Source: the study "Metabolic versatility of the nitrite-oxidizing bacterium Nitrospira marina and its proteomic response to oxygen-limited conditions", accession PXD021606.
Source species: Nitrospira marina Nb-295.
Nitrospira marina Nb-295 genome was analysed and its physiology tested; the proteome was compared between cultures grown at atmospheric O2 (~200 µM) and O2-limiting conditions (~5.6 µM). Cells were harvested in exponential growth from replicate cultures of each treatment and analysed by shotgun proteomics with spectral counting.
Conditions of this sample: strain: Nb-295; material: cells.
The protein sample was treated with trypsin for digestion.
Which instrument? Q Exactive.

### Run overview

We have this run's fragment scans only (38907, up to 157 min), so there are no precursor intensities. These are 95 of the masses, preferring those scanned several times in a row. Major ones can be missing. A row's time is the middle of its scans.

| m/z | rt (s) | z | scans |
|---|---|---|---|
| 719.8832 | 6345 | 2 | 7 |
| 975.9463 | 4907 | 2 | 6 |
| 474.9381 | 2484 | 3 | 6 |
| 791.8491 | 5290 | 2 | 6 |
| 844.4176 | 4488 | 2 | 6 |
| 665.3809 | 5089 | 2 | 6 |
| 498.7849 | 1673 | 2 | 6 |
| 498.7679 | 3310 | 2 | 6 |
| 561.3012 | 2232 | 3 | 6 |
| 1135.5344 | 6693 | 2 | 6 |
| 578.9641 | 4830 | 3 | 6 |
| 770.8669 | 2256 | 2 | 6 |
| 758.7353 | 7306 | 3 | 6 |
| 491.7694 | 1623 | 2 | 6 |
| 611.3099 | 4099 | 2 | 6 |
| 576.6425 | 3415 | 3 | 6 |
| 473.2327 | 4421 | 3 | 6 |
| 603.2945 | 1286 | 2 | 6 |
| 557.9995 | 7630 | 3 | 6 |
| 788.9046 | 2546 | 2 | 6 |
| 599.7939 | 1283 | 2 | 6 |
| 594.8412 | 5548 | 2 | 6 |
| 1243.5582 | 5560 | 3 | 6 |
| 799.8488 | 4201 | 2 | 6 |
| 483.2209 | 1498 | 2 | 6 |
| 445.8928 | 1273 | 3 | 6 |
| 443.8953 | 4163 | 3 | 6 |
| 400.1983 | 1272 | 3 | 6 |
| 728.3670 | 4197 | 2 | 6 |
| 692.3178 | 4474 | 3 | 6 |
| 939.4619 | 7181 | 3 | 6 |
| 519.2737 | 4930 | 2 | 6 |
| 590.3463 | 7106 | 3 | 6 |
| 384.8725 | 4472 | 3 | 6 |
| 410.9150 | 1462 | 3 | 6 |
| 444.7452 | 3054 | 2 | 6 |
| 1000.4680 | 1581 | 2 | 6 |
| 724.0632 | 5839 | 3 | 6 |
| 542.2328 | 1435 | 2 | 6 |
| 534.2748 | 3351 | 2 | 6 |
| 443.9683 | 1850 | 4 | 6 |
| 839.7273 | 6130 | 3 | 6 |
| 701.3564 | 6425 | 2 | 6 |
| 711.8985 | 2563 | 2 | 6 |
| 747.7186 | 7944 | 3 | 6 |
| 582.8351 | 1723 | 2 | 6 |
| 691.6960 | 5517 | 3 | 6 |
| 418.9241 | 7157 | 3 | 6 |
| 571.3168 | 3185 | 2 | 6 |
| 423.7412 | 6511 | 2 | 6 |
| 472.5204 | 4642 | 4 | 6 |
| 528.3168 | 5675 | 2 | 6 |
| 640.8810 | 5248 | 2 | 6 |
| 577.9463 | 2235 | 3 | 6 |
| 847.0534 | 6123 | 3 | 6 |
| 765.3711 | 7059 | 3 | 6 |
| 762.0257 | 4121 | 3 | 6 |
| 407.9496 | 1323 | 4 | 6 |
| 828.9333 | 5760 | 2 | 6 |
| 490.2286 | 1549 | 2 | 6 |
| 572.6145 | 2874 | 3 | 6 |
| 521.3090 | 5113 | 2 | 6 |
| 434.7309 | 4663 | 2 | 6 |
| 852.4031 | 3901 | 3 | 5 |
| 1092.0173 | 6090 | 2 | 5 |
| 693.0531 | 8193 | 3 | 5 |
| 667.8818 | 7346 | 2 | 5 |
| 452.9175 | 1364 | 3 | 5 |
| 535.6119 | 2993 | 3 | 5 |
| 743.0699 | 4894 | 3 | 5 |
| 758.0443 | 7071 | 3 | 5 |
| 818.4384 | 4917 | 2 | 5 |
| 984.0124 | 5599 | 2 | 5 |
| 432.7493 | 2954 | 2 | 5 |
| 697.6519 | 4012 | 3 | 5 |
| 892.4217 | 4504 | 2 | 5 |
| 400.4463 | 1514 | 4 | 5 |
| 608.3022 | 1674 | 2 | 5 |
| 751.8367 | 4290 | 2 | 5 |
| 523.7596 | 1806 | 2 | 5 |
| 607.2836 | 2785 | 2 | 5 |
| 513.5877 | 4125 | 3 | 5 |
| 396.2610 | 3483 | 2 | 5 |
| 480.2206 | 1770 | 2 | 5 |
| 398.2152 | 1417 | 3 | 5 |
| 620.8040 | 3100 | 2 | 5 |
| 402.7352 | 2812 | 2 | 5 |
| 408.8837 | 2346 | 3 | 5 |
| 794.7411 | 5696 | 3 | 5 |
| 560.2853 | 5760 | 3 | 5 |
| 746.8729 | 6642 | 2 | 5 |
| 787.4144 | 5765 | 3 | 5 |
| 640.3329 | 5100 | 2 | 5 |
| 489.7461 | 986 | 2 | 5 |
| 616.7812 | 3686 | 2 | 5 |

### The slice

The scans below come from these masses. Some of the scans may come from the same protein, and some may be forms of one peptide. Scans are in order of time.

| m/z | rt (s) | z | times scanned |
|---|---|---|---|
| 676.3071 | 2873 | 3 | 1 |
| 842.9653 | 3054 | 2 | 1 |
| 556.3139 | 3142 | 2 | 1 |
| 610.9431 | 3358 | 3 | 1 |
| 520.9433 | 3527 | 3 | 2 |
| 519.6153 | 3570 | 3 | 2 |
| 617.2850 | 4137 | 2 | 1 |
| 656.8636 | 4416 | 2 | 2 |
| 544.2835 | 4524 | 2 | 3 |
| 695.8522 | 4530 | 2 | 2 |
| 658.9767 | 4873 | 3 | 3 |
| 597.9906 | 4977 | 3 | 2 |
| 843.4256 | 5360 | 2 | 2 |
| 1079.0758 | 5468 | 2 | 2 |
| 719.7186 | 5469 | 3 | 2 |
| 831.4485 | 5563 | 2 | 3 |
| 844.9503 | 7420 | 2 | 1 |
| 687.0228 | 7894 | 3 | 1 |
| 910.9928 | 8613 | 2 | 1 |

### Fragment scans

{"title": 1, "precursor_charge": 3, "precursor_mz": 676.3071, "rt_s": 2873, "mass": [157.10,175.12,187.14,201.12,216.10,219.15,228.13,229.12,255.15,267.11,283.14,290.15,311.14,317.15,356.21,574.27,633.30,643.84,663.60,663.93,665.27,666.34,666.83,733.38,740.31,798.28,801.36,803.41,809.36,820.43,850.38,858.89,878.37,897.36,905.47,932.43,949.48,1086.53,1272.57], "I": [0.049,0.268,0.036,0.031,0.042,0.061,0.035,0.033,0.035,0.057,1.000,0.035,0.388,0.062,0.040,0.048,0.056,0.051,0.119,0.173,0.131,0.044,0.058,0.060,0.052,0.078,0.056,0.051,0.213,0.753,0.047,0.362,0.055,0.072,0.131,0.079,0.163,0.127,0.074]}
Matched peaks: 175.12 [y1] | 290.15 [y2] | 820.43 [y7] | 949.48 [y8] | 1086.53 [y9] | 809.36 [y14++] | 858.89 [y15++] | 932.43 [y16++] | 311.14 [b2] | 803.41 [y7-NH3] | 850.38 [y15-NH3++] | 283.14 [a2] | 267.11 [internal-EH]
Peptide call: YFVC(cam)NAGEHEPGTFKDR
Match probability: 0.99

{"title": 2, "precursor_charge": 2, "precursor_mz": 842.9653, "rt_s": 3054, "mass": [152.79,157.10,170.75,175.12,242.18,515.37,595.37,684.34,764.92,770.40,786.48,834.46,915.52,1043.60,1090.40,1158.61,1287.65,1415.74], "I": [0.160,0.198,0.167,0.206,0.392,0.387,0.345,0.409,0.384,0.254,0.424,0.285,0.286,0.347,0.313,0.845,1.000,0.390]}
Matched peaks: 515.37 [y4] | 786.48 [y7] | 915.52 [y8] | 1158.61 [y10] | 1287.65 [y11] | 1415.74 [y12] | 764.92 [y13++] | 157.10 [b2] | 770.40 [b7] | 242.18 [a3]
Peptide call: GVLKEDQEGVDVLRK
Match probability: 0.99

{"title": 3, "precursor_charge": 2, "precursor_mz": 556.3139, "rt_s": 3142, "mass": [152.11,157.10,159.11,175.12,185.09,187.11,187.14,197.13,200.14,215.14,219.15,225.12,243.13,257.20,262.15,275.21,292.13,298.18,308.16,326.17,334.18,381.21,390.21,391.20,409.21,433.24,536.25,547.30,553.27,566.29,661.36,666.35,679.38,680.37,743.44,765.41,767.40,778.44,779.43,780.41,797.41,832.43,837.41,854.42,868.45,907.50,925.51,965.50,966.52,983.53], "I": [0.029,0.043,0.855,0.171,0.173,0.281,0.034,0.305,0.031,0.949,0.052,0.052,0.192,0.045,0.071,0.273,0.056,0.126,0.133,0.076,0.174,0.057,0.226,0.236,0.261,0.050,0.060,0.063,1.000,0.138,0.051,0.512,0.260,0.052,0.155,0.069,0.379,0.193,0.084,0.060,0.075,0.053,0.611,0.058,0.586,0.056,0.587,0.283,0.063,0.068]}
Matched peaks: 275.21 [y2] | 566.29 [y5] | 679.38 [y6] | 778.44 [y7] | 925.51 [y8] | 187.11 [b2] | 334.18 [b3] | 433.24 [b4] | 837.41 [b8] | 965.50 [b9] | 257.20 [y2-H2O] | 661.36 [y6-H2O] | 381.21 [y7-NH3++] | 907.50 [y8-H2O] | 159.11 [a2]
Peptide call: SVFVIGPDKK with a sodium ion in place of a proton (+21.982 Da) (unlocalised)
Match probability: 0.90

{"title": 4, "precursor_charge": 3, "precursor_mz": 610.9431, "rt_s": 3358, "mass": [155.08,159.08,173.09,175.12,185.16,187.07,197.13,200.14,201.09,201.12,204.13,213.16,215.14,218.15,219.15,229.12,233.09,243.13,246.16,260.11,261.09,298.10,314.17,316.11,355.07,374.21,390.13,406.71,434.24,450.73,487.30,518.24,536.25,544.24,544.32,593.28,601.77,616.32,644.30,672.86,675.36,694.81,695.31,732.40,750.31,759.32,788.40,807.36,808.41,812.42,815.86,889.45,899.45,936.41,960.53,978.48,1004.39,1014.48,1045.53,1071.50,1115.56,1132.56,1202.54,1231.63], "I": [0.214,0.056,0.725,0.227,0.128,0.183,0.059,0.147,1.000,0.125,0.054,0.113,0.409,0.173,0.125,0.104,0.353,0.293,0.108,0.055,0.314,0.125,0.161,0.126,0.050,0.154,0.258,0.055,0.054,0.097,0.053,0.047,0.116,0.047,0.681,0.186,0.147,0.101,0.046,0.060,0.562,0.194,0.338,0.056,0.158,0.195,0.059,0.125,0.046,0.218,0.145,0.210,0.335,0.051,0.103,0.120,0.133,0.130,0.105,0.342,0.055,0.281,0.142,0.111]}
Matched peaks: 175.12 [y1] | 246.16 [y2] | 374.21 [y3] | 487.30 [y4] | 544.32 [y5] | 675.36 [y6] | 812.42 [y7] | 406.71 [y7++] | 899.45 [y8] | 1014.48 [y9] | 1071.50 [y10] | 536.25 [y10++] | 1202.54 [y11] | 601.77 [y11++] | 694.81 [y13++] | 759.32 [y14++] | 815.86 [y15++] | 544.24 [y15+++] | 201.09 [b2] | 314.17 [b3] | 750.31 [y14-H2O++] | 807.36 [y15-NH3++] | 173.09 [a2] | 159.08 [internal-EG-CO] | 187.07 [internal-EG] | 215.14 [internal-EI-CO] | 233.09 [internal-EM-CO] | 243.13 [internal-EI] | 261.09 [internal-EM] | 298.10 [internal-EGE-H2O] | 316.11 [internal-EGE]
Peptide call: AEIEGEMGDSHMGLQAR
Match probability: 0.99

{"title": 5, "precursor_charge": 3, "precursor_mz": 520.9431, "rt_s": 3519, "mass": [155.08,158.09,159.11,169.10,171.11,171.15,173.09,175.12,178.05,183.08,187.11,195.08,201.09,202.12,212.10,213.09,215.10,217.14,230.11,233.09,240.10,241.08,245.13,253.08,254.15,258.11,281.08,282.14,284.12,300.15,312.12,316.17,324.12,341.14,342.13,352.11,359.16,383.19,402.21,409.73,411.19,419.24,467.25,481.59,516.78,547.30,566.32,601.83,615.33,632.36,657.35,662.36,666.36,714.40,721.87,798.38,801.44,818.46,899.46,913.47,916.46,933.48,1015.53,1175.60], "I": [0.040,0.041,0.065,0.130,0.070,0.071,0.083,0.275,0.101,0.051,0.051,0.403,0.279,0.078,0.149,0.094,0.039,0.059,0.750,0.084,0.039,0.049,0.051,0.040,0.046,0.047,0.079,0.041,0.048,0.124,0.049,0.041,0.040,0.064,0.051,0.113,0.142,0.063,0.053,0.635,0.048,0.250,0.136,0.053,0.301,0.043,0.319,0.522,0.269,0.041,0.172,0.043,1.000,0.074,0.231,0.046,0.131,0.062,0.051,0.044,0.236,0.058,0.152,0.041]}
Matched peaks: 175.12 [y1] | 818.46 [y7] | 409.73 [y7++] | 933.48 [y8] | 467.25 [y8++] | 516.78 [y9++] | 566.32 [y10++] | 601.83 [y11++] | 666.36 [y12++] | 230.11 [b2] | 359.16 [b3] | 913.47 [b9] | 158.09 [y1-NH3] | 316.17 [y5-NH3++] | 801.44 [y7-NH3] | 916.46 [y8-NH3] | 1015.53 [y9-NH3] | 657.35 [y12-H2O++] | 721.87 [y13-NH3++] | 212.10 [b2-H2O] | 213.09 [b2-NH3] | 341.14 [b3-H2O] | 342.13 [b3-NH3] | 202.12 [a2] | 171.11 [internal-AV] | 173.09 [internal-EA-CO] | 183.08 [internal-EA-H2O] | 187.11 [internal-VD-CO] | 201.09 [internal-EA] | 215.10 [internal-VD] | 240.10 [internal-QE-H2O] | 258.11 [internal-QE] | 282.14 [internal-EAV-H2O] | 300.15 [internal-EAV]
Peptide call: TQEAVVDAVGRPYR
Match probability: 0.99

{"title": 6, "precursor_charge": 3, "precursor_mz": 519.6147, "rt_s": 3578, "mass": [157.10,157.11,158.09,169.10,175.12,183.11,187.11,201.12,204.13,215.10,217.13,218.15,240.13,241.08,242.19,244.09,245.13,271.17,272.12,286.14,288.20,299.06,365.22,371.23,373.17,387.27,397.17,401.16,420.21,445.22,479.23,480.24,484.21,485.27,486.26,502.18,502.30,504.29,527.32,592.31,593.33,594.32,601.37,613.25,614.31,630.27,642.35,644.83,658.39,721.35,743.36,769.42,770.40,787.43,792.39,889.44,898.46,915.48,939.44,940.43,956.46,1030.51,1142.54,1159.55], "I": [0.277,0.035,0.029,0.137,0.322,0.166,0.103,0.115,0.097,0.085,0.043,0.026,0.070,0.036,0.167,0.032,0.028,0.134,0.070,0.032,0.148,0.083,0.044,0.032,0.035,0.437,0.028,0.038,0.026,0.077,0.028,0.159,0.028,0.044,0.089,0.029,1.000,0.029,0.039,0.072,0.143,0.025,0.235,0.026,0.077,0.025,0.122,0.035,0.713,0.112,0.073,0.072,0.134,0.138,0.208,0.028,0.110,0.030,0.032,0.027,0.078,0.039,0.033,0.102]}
Against scan 2, the neutral mass is about 128.09 Da lighter. Recurring here: scan 2's b2 and b7. Moved by the same mass: scan 2's y4 to 387.27 (y3 here), y7 to 658.39 (y6 here), y8 to 787.43 (y7 here), y10 to 1030.51 (y9 here), y11 to 1159.55 (y10 here).
Matched peaks: 175.12 [y1] | 288.20 [y2] | 387.27 [y3] | 502.30 [y4] | 601.37 [y5] | 658.39 [y6] | 787.43 [y7] | 1030.51 [y9] | 1159.55 [y10] | 157.10 [b2] | 527.32 [b5] | 642.35 [b6] | 770.40 [b7] | 956.46 [b9] | 157.11 [y1-H2O] | 158.09 [y1-NH3] | 271.17 [y2-NH3] | 485.27 [y4-NH3] | 769.42 [y7-H2O] | 898.46 [y8-NH3] | 1142.54 [y10-NH3] | 939.44 [b9-NH3] | 242.19 [a3] | 187.11 [internal-VD-CO] | 215.10 [internal-VD] | 244.09 [internal-DQ] | 272.12 [internal-GVD] | 286.14 [internal-EGV] | 371.23 [internal-LKE] | 373.17 [internal-KED] | 401.16 [internal-EGVD] | 486.26 [internal-LKED]
Peptide call: GVLKEDQEGVDVLR
Match probability: 0.99

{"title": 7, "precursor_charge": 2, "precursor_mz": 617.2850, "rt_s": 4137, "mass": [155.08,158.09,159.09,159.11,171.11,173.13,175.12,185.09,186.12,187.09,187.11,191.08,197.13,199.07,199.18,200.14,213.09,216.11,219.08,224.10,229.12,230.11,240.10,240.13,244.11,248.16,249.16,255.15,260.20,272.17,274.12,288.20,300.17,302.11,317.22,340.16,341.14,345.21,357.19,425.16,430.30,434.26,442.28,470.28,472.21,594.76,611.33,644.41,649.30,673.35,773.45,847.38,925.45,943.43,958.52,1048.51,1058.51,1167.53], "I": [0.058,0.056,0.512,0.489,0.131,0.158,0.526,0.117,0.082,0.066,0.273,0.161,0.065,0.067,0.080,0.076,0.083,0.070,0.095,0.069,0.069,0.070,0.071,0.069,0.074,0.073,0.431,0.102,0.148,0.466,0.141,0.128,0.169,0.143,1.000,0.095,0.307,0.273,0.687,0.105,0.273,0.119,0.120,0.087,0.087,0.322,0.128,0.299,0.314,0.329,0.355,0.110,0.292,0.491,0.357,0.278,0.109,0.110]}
Matched peaks: no assignments
Peptide call: not identified

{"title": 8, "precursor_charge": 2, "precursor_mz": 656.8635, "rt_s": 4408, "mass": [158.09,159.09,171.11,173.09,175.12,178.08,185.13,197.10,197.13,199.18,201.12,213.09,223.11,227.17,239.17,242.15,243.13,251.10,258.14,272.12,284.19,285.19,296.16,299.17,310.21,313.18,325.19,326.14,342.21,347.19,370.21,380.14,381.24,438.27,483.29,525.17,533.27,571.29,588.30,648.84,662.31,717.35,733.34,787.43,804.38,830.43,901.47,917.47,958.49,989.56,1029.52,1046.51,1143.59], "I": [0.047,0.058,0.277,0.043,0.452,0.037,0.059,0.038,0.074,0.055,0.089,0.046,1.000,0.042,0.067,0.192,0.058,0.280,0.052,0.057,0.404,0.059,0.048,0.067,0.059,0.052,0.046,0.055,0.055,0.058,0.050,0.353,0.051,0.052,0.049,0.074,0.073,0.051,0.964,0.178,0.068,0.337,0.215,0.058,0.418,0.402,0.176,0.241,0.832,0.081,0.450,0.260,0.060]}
Matched peaks: 175.12 [y1] | 588.30 [y6] | 717.35 [y7] | 830.43 [y8] | 901.47 [y9] | 958.49 [y10] | 1029.52 [y11] | 171.11 [b2] | 284.19 [b3] | 483.29 [b6] | 158.09 [y1-NH3] | 173.09 [internal-AT] | 185.13 [internal-LA] | 199.18 [internal-LL-CO] | 227.17 [internal-LL] | 242.15 [internal-LAG] | 243.13 [internal-LE] | 313.18 [internal-LAGA]
Peptide call: GLLAGALEPATSGR
Match probability: 0.99

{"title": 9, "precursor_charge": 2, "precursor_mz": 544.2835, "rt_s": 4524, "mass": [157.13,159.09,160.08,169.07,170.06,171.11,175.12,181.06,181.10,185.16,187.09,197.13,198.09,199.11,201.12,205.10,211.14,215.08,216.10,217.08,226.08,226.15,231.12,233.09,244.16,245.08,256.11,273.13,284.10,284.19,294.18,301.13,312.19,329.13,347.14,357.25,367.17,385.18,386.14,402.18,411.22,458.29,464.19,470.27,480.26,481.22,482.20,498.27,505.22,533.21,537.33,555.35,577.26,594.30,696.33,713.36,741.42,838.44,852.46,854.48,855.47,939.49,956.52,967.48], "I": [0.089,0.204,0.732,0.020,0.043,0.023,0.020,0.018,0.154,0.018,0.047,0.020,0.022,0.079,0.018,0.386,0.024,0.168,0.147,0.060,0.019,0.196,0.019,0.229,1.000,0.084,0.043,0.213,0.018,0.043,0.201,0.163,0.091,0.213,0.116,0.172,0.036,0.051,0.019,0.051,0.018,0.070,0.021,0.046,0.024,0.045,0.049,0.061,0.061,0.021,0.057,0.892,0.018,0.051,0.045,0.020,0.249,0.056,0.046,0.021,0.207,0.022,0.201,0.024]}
Matched peaks: 244.16 [y2] | 357.25 [y3] | 458.29 [y4] | 555.35 [y5] | 741.42 [y6] | 855.47 [y7] | 956.52 [y8] | 233.09 [b2] | 347.14 [b3] | 533.21 [b4] | 226.15 [y2-H2O] | 537.33 [y5-H2O] | 838.44 [y7-NH3] | 939.49 [y8-NH3] | 215.08 [b2-H2O] | 329.13 [b3-H2O] | 205.10 [a2] | 505.22 [a4] | 171.11 [internal-PT-CO] | 181.10 [internal-PT-H2O] | 198.09 [internal-TN-H2O] | 199.11 [internal-PT] | 211.14 [internal-LP] | 216.10 [internal-TN] | 273.13 [internal-NW-CO] | 294.18 [internal-PTL-H2O] | 301.13 [internal-NW] | 312.19 [internal-PTL] | 367.17 [internal-WPT-H2O] | 385.18 [internal-WPT] | 402.18 [internal-TNW] | 498.27 [internal-WPTL] | 159.09 [immonium W]
Peptide call: MTNWPTLPK
Match probability: 0.99

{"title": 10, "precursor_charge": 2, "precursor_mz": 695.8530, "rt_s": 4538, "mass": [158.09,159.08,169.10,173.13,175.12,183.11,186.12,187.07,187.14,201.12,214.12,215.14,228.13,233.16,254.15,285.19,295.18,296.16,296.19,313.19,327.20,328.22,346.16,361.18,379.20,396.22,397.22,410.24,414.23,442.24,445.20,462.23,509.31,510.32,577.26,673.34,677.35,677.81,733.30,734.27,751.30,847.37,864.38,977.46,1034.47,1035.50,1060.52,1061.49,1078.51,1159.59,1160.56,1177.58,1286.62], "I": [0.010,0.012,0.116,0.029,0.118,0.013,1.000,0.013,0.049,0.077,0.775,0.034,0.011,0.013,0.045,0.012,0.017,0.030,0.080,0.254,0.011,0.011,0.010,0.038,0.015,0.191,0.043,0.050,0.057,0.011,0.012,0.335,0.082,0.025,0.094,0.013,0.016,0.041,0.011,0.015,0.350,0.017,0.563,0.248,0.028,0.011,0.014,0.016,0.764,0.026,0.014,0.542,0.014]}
Matched peaks: 175.12 [y1] | 361.18 [y3] | 462.23 [y4] | 577.26 [y5] | 751.30 [y6] | 864.38 [y7] | 977.46 [y8] | 1078.51 [y9] | 1177.58 [y10] | 214.12 [b2] | 313.19 [b3] | 414.23 [b4] | 158.09 [y1-NH3] | 445.20 [y4-NH3] | 734.27 [y6-NH3] | 1061.49 [y9-NH3] | 1160.56 [y10-NH3] | 295.18 [b3-H2O] | 296.16 [b3-NH3] | 396.22 [b4-H2O] | 509.31 [b5-H2O] | 186.12 [a2] | 285.19 [a3] | 159.08 [internal-TG] | 173.13 [internal-VT-CO] | 183.11 [internal-VT-H2O] | 187.07 [internal-GE] | 187.14 [internal-TI-CO] | 201.12 [internal-VT] | 215.14 [internal-TI] | 328.22 [internal-TIL]
Peptide call: NVVTILC(pam)DTGER
Match probability: 0.90

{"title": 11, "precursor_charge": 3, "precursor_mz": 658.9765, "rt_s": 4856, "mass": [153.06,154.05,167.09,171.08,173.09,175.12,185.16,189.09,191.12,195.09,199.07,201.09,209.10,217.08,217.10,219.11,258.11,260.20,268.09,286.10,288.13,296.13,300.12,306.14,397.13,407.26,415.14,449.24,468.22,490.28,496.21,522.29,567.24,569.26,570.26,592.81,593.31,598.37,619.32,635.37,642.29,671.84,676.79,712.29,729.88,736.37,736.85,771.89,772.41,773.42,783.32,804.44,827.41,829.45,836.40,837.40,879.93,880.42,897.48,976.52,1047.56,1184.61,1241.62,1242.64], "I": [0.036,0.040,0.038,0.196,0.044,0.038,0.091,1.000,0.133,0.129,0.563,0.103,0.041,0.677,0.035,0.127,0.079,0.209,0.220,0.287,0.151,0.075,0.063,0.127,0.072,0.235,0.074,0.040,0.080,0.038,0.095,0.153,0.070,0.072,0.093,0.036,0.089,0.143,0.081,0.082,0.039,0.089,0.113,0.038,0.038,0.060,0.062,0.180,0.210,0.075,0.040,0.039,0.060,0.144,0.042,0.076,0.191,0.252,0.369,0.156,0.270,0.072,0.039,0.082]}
Matched peaks: 260.20 [y2] | 407.26 [y3] | 522.29 [y4] | 635.37 [y5] | 829.45 [y7] | 976.52 [y8] | 1047.56 [y9] | 1184.61 [y10] | 592.81 [y10++] | 1241.62 [y11] | 671.84 [y12++] | 736.37 [y13++] | 771.89 [y14++] | 836.40 [y15++] | 879.93 [y16++] | 217.08 [b2] | 827.41 [y15-H2O++] | 199.07 [b2-H2O] | 286.10 [b3-H2O] | 415.14 [b4-H2O] | 189.09 [a2] | 167.09 [internal-GH-CO] | 173.09 [internal-EA-CO] | 191.12 [internal-AF-CO] | 195.09 [internal-GH] | 201.09 [internal-EA] | 209.10 [internal-HA] | 219.11 [internal-AF] | 296.13 [internal-TGH] | 880.42 [y16++ isotope]
Peptide call: DTSEAETGHAFGHLDFLK
Match probability: 0.99

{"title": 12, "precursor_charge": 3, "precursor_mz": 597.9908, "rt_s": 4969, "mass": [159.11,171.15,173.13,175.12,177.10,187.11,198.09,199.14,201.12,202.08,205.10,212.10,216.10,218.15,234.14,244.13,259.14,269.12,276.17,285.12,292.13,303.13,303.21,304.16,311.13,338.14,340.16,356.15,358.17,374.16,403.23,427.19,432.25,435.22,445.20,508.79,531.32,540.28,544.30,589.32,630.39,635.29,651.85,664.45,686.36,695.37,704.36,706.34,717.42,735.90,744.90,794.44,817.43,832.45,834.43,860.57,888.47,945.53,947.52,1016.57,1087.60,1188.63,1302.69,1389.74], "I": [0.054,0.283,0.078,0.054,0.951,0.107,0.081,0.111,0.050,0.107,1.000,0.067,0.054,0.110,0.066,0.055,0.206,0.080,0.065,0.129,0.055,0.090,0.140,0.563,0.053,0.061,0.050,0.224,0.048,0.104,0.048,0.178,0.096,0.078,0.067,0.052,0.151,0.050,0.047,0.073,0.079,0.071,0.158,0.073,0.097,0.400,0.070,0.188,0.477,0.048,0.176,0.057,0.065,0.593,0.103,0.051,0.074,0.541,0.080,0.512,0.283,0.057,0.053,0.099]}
Matched peaks: 303.21 [y2] | 432.25 [y3] | 531.32 [y4] | 630.39 [y5] | 717.42 [y6] | 832.45 [y7] | 945.53 [y8] | 1016.57 [y9] | 508.79 [y9++] | 1087.60 [y10] | 544.30 [y10++] | 1302.69 [y13] | 651.85 [y13++] | 1389.74 [y14] | 695.37 [y14++] | 744.90 [y15++] | 794.44 [y16++] | 205.10 [b2] | 304.16 [b3] | 403.23 [b4] | 686.36 [y14-H2O++] | 735.90 [y15-H2O++] | 177.10 [a2] | 276.17 [a3] | 159.11 [internal-VS-CO] | 171.15 [internal-VV-CO] | 187.11 [internal-VS] | 198.09 [internal-GGT-H2O] | 199.14 [internal-VV] | 202.08 [internal-SGG] | 216.10 [internal-GGT] | 244.13 [internal-VSG] | 303.13 [internal-SGGT]
Peptide call: GFVVSGGTAALDSVVERK
Match probability: 0.99

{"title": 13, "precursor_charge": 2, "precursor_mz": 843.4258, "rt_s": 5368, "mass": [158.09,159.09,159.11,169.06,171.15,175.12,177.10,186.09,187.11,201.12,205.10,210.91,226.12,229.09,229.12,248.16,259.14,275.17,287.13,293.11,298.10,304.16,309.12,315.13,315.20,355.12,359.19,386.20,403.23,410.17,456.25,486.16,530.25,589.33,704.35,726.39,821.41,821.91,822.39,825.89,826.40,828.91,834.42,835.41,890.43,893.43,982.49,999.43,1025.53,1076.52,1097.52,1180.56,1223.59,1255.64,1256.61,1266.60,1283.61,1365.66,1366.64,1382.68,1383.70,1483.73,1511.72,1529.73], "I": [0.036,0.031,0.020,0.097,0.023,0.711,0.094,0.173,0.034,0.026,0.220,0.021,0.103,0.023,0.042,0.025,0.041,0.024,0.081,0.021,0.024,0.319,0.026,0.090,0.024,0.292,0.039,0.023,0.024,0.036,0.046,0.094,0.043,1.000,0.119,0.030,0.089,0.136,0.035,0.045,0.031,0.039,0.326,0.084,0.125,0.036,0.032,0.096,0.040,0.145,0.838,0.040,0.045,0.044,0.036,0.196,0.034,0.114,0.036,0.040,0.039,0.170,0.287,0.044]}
Matched peaks: no assignments
Peptide call: not identified

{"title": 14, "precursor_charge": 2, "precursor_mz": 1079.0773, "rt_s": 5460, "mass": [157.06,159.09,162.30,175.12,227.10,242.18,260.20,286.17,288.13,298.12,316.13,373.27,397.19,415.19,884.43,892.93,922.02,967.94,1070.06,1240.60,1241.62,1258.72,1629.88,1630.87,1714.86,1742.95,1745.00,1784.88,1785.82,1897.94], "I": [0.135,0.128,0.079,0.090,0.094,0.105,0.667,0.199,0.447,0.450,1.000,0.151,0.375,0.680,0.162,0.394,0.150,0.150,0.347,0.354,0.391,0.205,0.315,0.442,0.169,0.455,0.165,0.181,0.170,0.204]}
Matched peaks: 260.20 [y2] | 1258.72 [y11] | 1629.88 [y14] | 1742.95 [y15] | 316.13 [b2] | 415.19 [b3] | 1240.60 [b10] | 1784.88 [b15] | 892.93 [b15++] | 1897.94 [b16] | 242.18 [y2-H2O] | 298.12 [b2-H2O] | 397.19 [b3-H2O] | 884.43 [b15-NH3++] | 288.13 [a2] | 1070.06 [precursor-H2O++] | 159.09 [immonium W] | 1630.87 [y14 isotope]
Peptide call: EWVLENQANRPVYNALLK
Match probability: 0.90

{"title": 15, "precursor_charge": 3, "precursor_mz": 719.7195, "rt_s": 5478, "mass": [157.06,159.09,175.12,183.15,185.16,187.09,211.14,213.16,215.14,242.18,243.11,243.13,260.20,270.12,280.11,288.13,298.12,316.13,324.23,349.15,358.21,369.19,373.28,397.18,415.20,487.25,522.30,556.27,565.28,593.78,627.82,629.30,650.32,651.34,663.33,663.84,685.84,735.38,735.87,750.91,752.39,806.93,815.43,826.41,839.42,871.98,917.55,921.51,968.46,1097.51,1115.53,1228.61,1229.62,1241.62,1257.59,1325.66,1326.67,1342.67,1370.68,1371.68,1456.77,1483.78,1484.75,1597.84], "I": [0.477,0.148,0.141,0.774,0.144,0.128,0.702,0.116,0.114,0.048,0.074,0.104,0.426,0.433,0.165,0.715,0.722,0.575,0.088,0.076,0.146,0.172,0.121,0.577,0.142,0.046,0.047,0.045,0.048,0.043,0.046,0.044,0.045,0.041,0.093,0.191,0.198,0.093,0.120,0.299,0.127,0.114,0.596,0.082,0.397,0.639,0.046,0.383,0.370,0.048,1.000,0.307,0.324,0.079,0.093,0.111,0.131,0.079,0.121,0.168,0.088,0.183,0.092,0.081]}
Same neutral mass as scan 14, at another charge and at about the same time. The peaks in common include scan 14's b2, b3 and y2.
Matched peaks: 260.20 [y2] | 373.28 [y3] | 917.55 [y8] | 750.91 [y13++] | 815.43 [y14++] | 871.98 [y15++] | 921.51 [y16++] | 316.13 [b2] | 415.20 [b3] | 242.18 [y2-H2O] | 806.93 [y14-NH3++] | 298.12 [b2-H2O] | 397.18 [b3-H2O] | 288.13 [a2] | 349.15 [internal-YNA] | 159.09 [immonium W]
Peptide call: EWVLENQANRPVYNALLK
Match probability: 0.90

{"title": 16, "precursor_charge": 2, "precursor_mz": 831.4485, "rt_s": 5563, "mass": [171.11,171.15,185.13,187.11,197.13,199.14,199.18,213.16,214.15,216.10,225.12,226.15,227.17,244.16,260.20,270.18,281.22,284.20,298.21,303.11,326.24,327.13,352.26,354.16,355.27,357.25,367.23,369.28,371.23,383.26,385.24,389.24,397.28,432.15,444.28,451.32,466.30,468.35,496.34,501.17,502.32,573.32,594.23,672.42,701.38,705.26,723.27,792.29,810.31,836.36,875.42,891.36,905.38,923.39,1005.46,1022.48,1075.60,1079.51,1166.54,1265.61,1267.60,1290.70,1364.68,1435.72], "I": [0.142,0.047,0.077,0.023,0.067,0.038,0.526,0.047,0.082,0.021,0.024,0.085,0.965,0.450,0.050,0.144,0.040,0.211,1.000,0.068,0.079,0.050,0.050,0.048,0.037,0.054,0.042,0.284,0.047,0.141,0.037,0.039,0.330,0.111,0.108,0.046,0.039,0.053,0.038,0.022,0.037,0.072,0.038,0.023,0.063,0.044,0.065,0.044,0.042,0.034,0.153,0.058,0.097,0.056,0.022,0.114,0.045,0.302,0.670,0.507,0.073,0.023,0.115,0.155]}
Matched peaks: 244.16 [y2] | 357.25 [y3] | 444.28 [y4] | 573.32 [y5] | 701.38 [y6] | 875.42 [y7] | 1022.48 [y8] | 1079.51 [y9] | 1166.54 [y10] | 1265.61 [y11] | 1364.68 [y12] | 1435.72 [y13] | 227.17 [b2] | 298.21 [b3] | 397.28 [b4] | 496.34 [b5] | 226.15 [y2-H2O] | 1005.46 [y8-NH3] | 199.18 [a2] | 369.28 [a4] | 468.35 [a5] | 171.11 [internal-AV] | 171.15 [internal-VV-CO] | 185.13 [internal-IA] | 187.11 [internal-VS] | 199.14 [internal-VV] | 270.18 [internal-AVV] | 284.20 [internal-IAV] | 303.11 [internal-C(pam)Q] | 383.26 [internal-IAVV] | 432.15 [internal-C(pam)QE]
Peptide call: LIAVVSGFC(pam)QESLPK
Match probability: 0.90

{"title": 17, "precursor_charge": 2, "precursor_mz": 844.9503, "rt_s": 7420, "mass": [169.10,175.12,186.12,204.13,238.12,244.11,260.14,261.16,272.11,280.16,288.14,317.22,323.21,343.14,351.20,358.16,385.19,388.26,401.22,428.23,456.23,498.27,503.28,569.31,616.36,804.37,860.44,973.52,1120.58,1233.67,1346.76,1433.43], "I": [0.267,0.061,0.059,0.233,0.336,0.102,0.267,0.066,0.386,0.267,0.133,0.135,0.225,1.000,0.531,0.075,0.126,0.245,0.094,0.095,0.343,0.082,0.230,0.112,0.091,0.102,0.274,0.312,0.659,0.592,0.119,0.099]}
Matched peaks: 204.13 [y2] | 317.22 [y3] | 388.26 [y4] | 503.28 [y5] | 616.36 [y6] | 860.44 [y8] | 973.52 [y9] | 1120.58 [y10] | 1233.67 [y11] | 1346.76 [y12] | 169.10 [b2] | 343.14 [b3] | 456.23 [b4] | 569.31 [b5] | 186.12 [y2-H2O] | 428.23 [a4] | 244.11 [internal-PC(pam)-CO] | 260.14 [internal-C(pam)I-CO] | 261.16 [internal-IF] | 272.11 [internal-PC(pam)] | 288.14 [internal-C(pam)I] | 385.19 [internal-PC(pam)I] | 401.22 [internal-C(pam)II] | 498.27 [internal-PC(pam)II]
Peptide call: APC(pam)IIFIDELDALGK
Match probability: 0.85
Close rivals: something else, 0.15

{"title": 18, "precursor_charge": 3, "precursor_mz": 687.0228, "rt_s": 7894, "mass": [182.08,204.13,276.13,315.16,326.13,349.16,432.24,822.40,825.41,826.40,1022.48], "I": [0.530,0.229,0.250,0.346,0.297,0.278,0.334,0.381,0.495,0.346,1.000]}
Matched peaks: 204.13 [y2] | 432.24 [y4] | 825.41 [y7] | 822.40 [b8] | 1022.48 [b10] | 315.16 [y3-H2O]
Peptide call: IADHATNVAELVVYMVEGK
Match probability: 0.90

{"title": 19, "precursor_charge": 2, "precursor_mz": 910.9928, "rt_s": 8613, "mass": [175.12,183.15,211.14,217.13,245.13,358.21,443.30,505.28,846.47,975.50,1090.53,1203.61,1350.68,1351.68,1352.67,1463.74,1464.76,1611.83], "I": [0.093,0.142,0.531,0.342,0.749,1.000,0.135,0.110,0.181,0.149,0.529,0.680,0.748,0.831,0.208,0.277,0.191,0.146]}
Matched peaks: 175.12 [y1] | 975.50 [y9] | 1090.53 [y10] | 1203.61 [y11] | 1350.68 [y12] | 211.14 [b2] | 358.21 [b3] | 846.47 [b7] | 183.15 [a2] | 217.13 [internal-PF-CO] | 245.13 [internal-PF] | 1351.68 [y12 isotope]
Peptide call: LPFIFIDEAESILGTR
Match probability: 0.90

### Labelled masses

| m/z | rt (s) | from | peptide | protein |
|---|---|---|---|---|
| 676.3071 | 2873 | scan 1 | YFVC(cam)NAGEHEPGTFKDR | a variant or close relative of nuoF |
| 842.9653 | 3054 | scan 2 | GVLKEDQEGVDVLRK | Uncharacterized protein (A0ABN7LDM9) |
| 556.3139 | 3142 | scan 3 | SVFVIGPDKK with a sodium ion in place of a proton (+21.982 Da); the site is not settled | bcp3 |
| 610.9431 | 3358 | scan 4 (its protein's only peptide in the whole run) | AEIEGEMGDSHMGLQAR | recA (rests on one peptide) |
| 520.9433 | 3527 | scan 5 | TQEAVVDAVGRPYR | a variant or close relative of thrC |
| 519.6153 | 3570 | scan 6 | GVLKEDQEGVDVLR | Uncharacterized protein (A0ABN7LDM9) |
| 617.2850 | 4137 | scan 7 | not assigned | - |
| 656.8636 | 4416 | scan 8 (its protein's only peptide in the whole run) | GLLAGALEPATSGR | Putative Aldo-keto reductase (A0A0K2GDJ8) (rests on one peptide) |
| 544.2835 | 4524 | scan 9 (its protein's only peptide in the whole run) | MTNWPTLPK | grxD (rests on one peptide) |
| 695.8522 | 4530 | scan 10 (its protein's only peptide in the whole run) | NVVTILC(pam)DTGER | cysK (rests on one peptide) |
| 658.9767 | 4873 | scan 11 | DTSEAETGHAFGHLDFLK | rbr |
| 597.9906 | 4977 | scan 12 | GFVVSGGTAALDSVVERK | forC |
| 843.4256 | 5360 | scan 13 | not assigned | - |
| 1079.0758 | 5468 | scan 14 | EWVLENQANRPVYNALLK | ilvC |
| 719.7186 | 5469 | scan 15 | EWVLENQANRPVYNALLK | ilvC |
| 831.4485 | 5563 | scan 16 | LIAVVSGFC(pam)QESLPK | a variant or close relative of aclA |
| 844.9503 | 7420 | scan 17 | APC(pam)IIFIDELDALGK | ftsH |
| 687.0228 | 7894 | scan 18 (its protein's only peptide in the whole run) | IADHATNVAELVVYMVEGK | phoU (rests on one peptide) |
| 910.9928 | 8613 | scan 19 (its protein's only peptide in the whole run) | LPFIFIDEAESILGTR | Putative ATPase, AAA family (A0A0K2G8G9) (rests on one peptide) |

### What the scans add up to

- Scans 2 and 6: 2 peptides of Uncharacterized protein (NSPZN2_160060, A0ABN7LDM9, Nitrospira defluvii). These scans cover residues 102-116 of its 343 residues.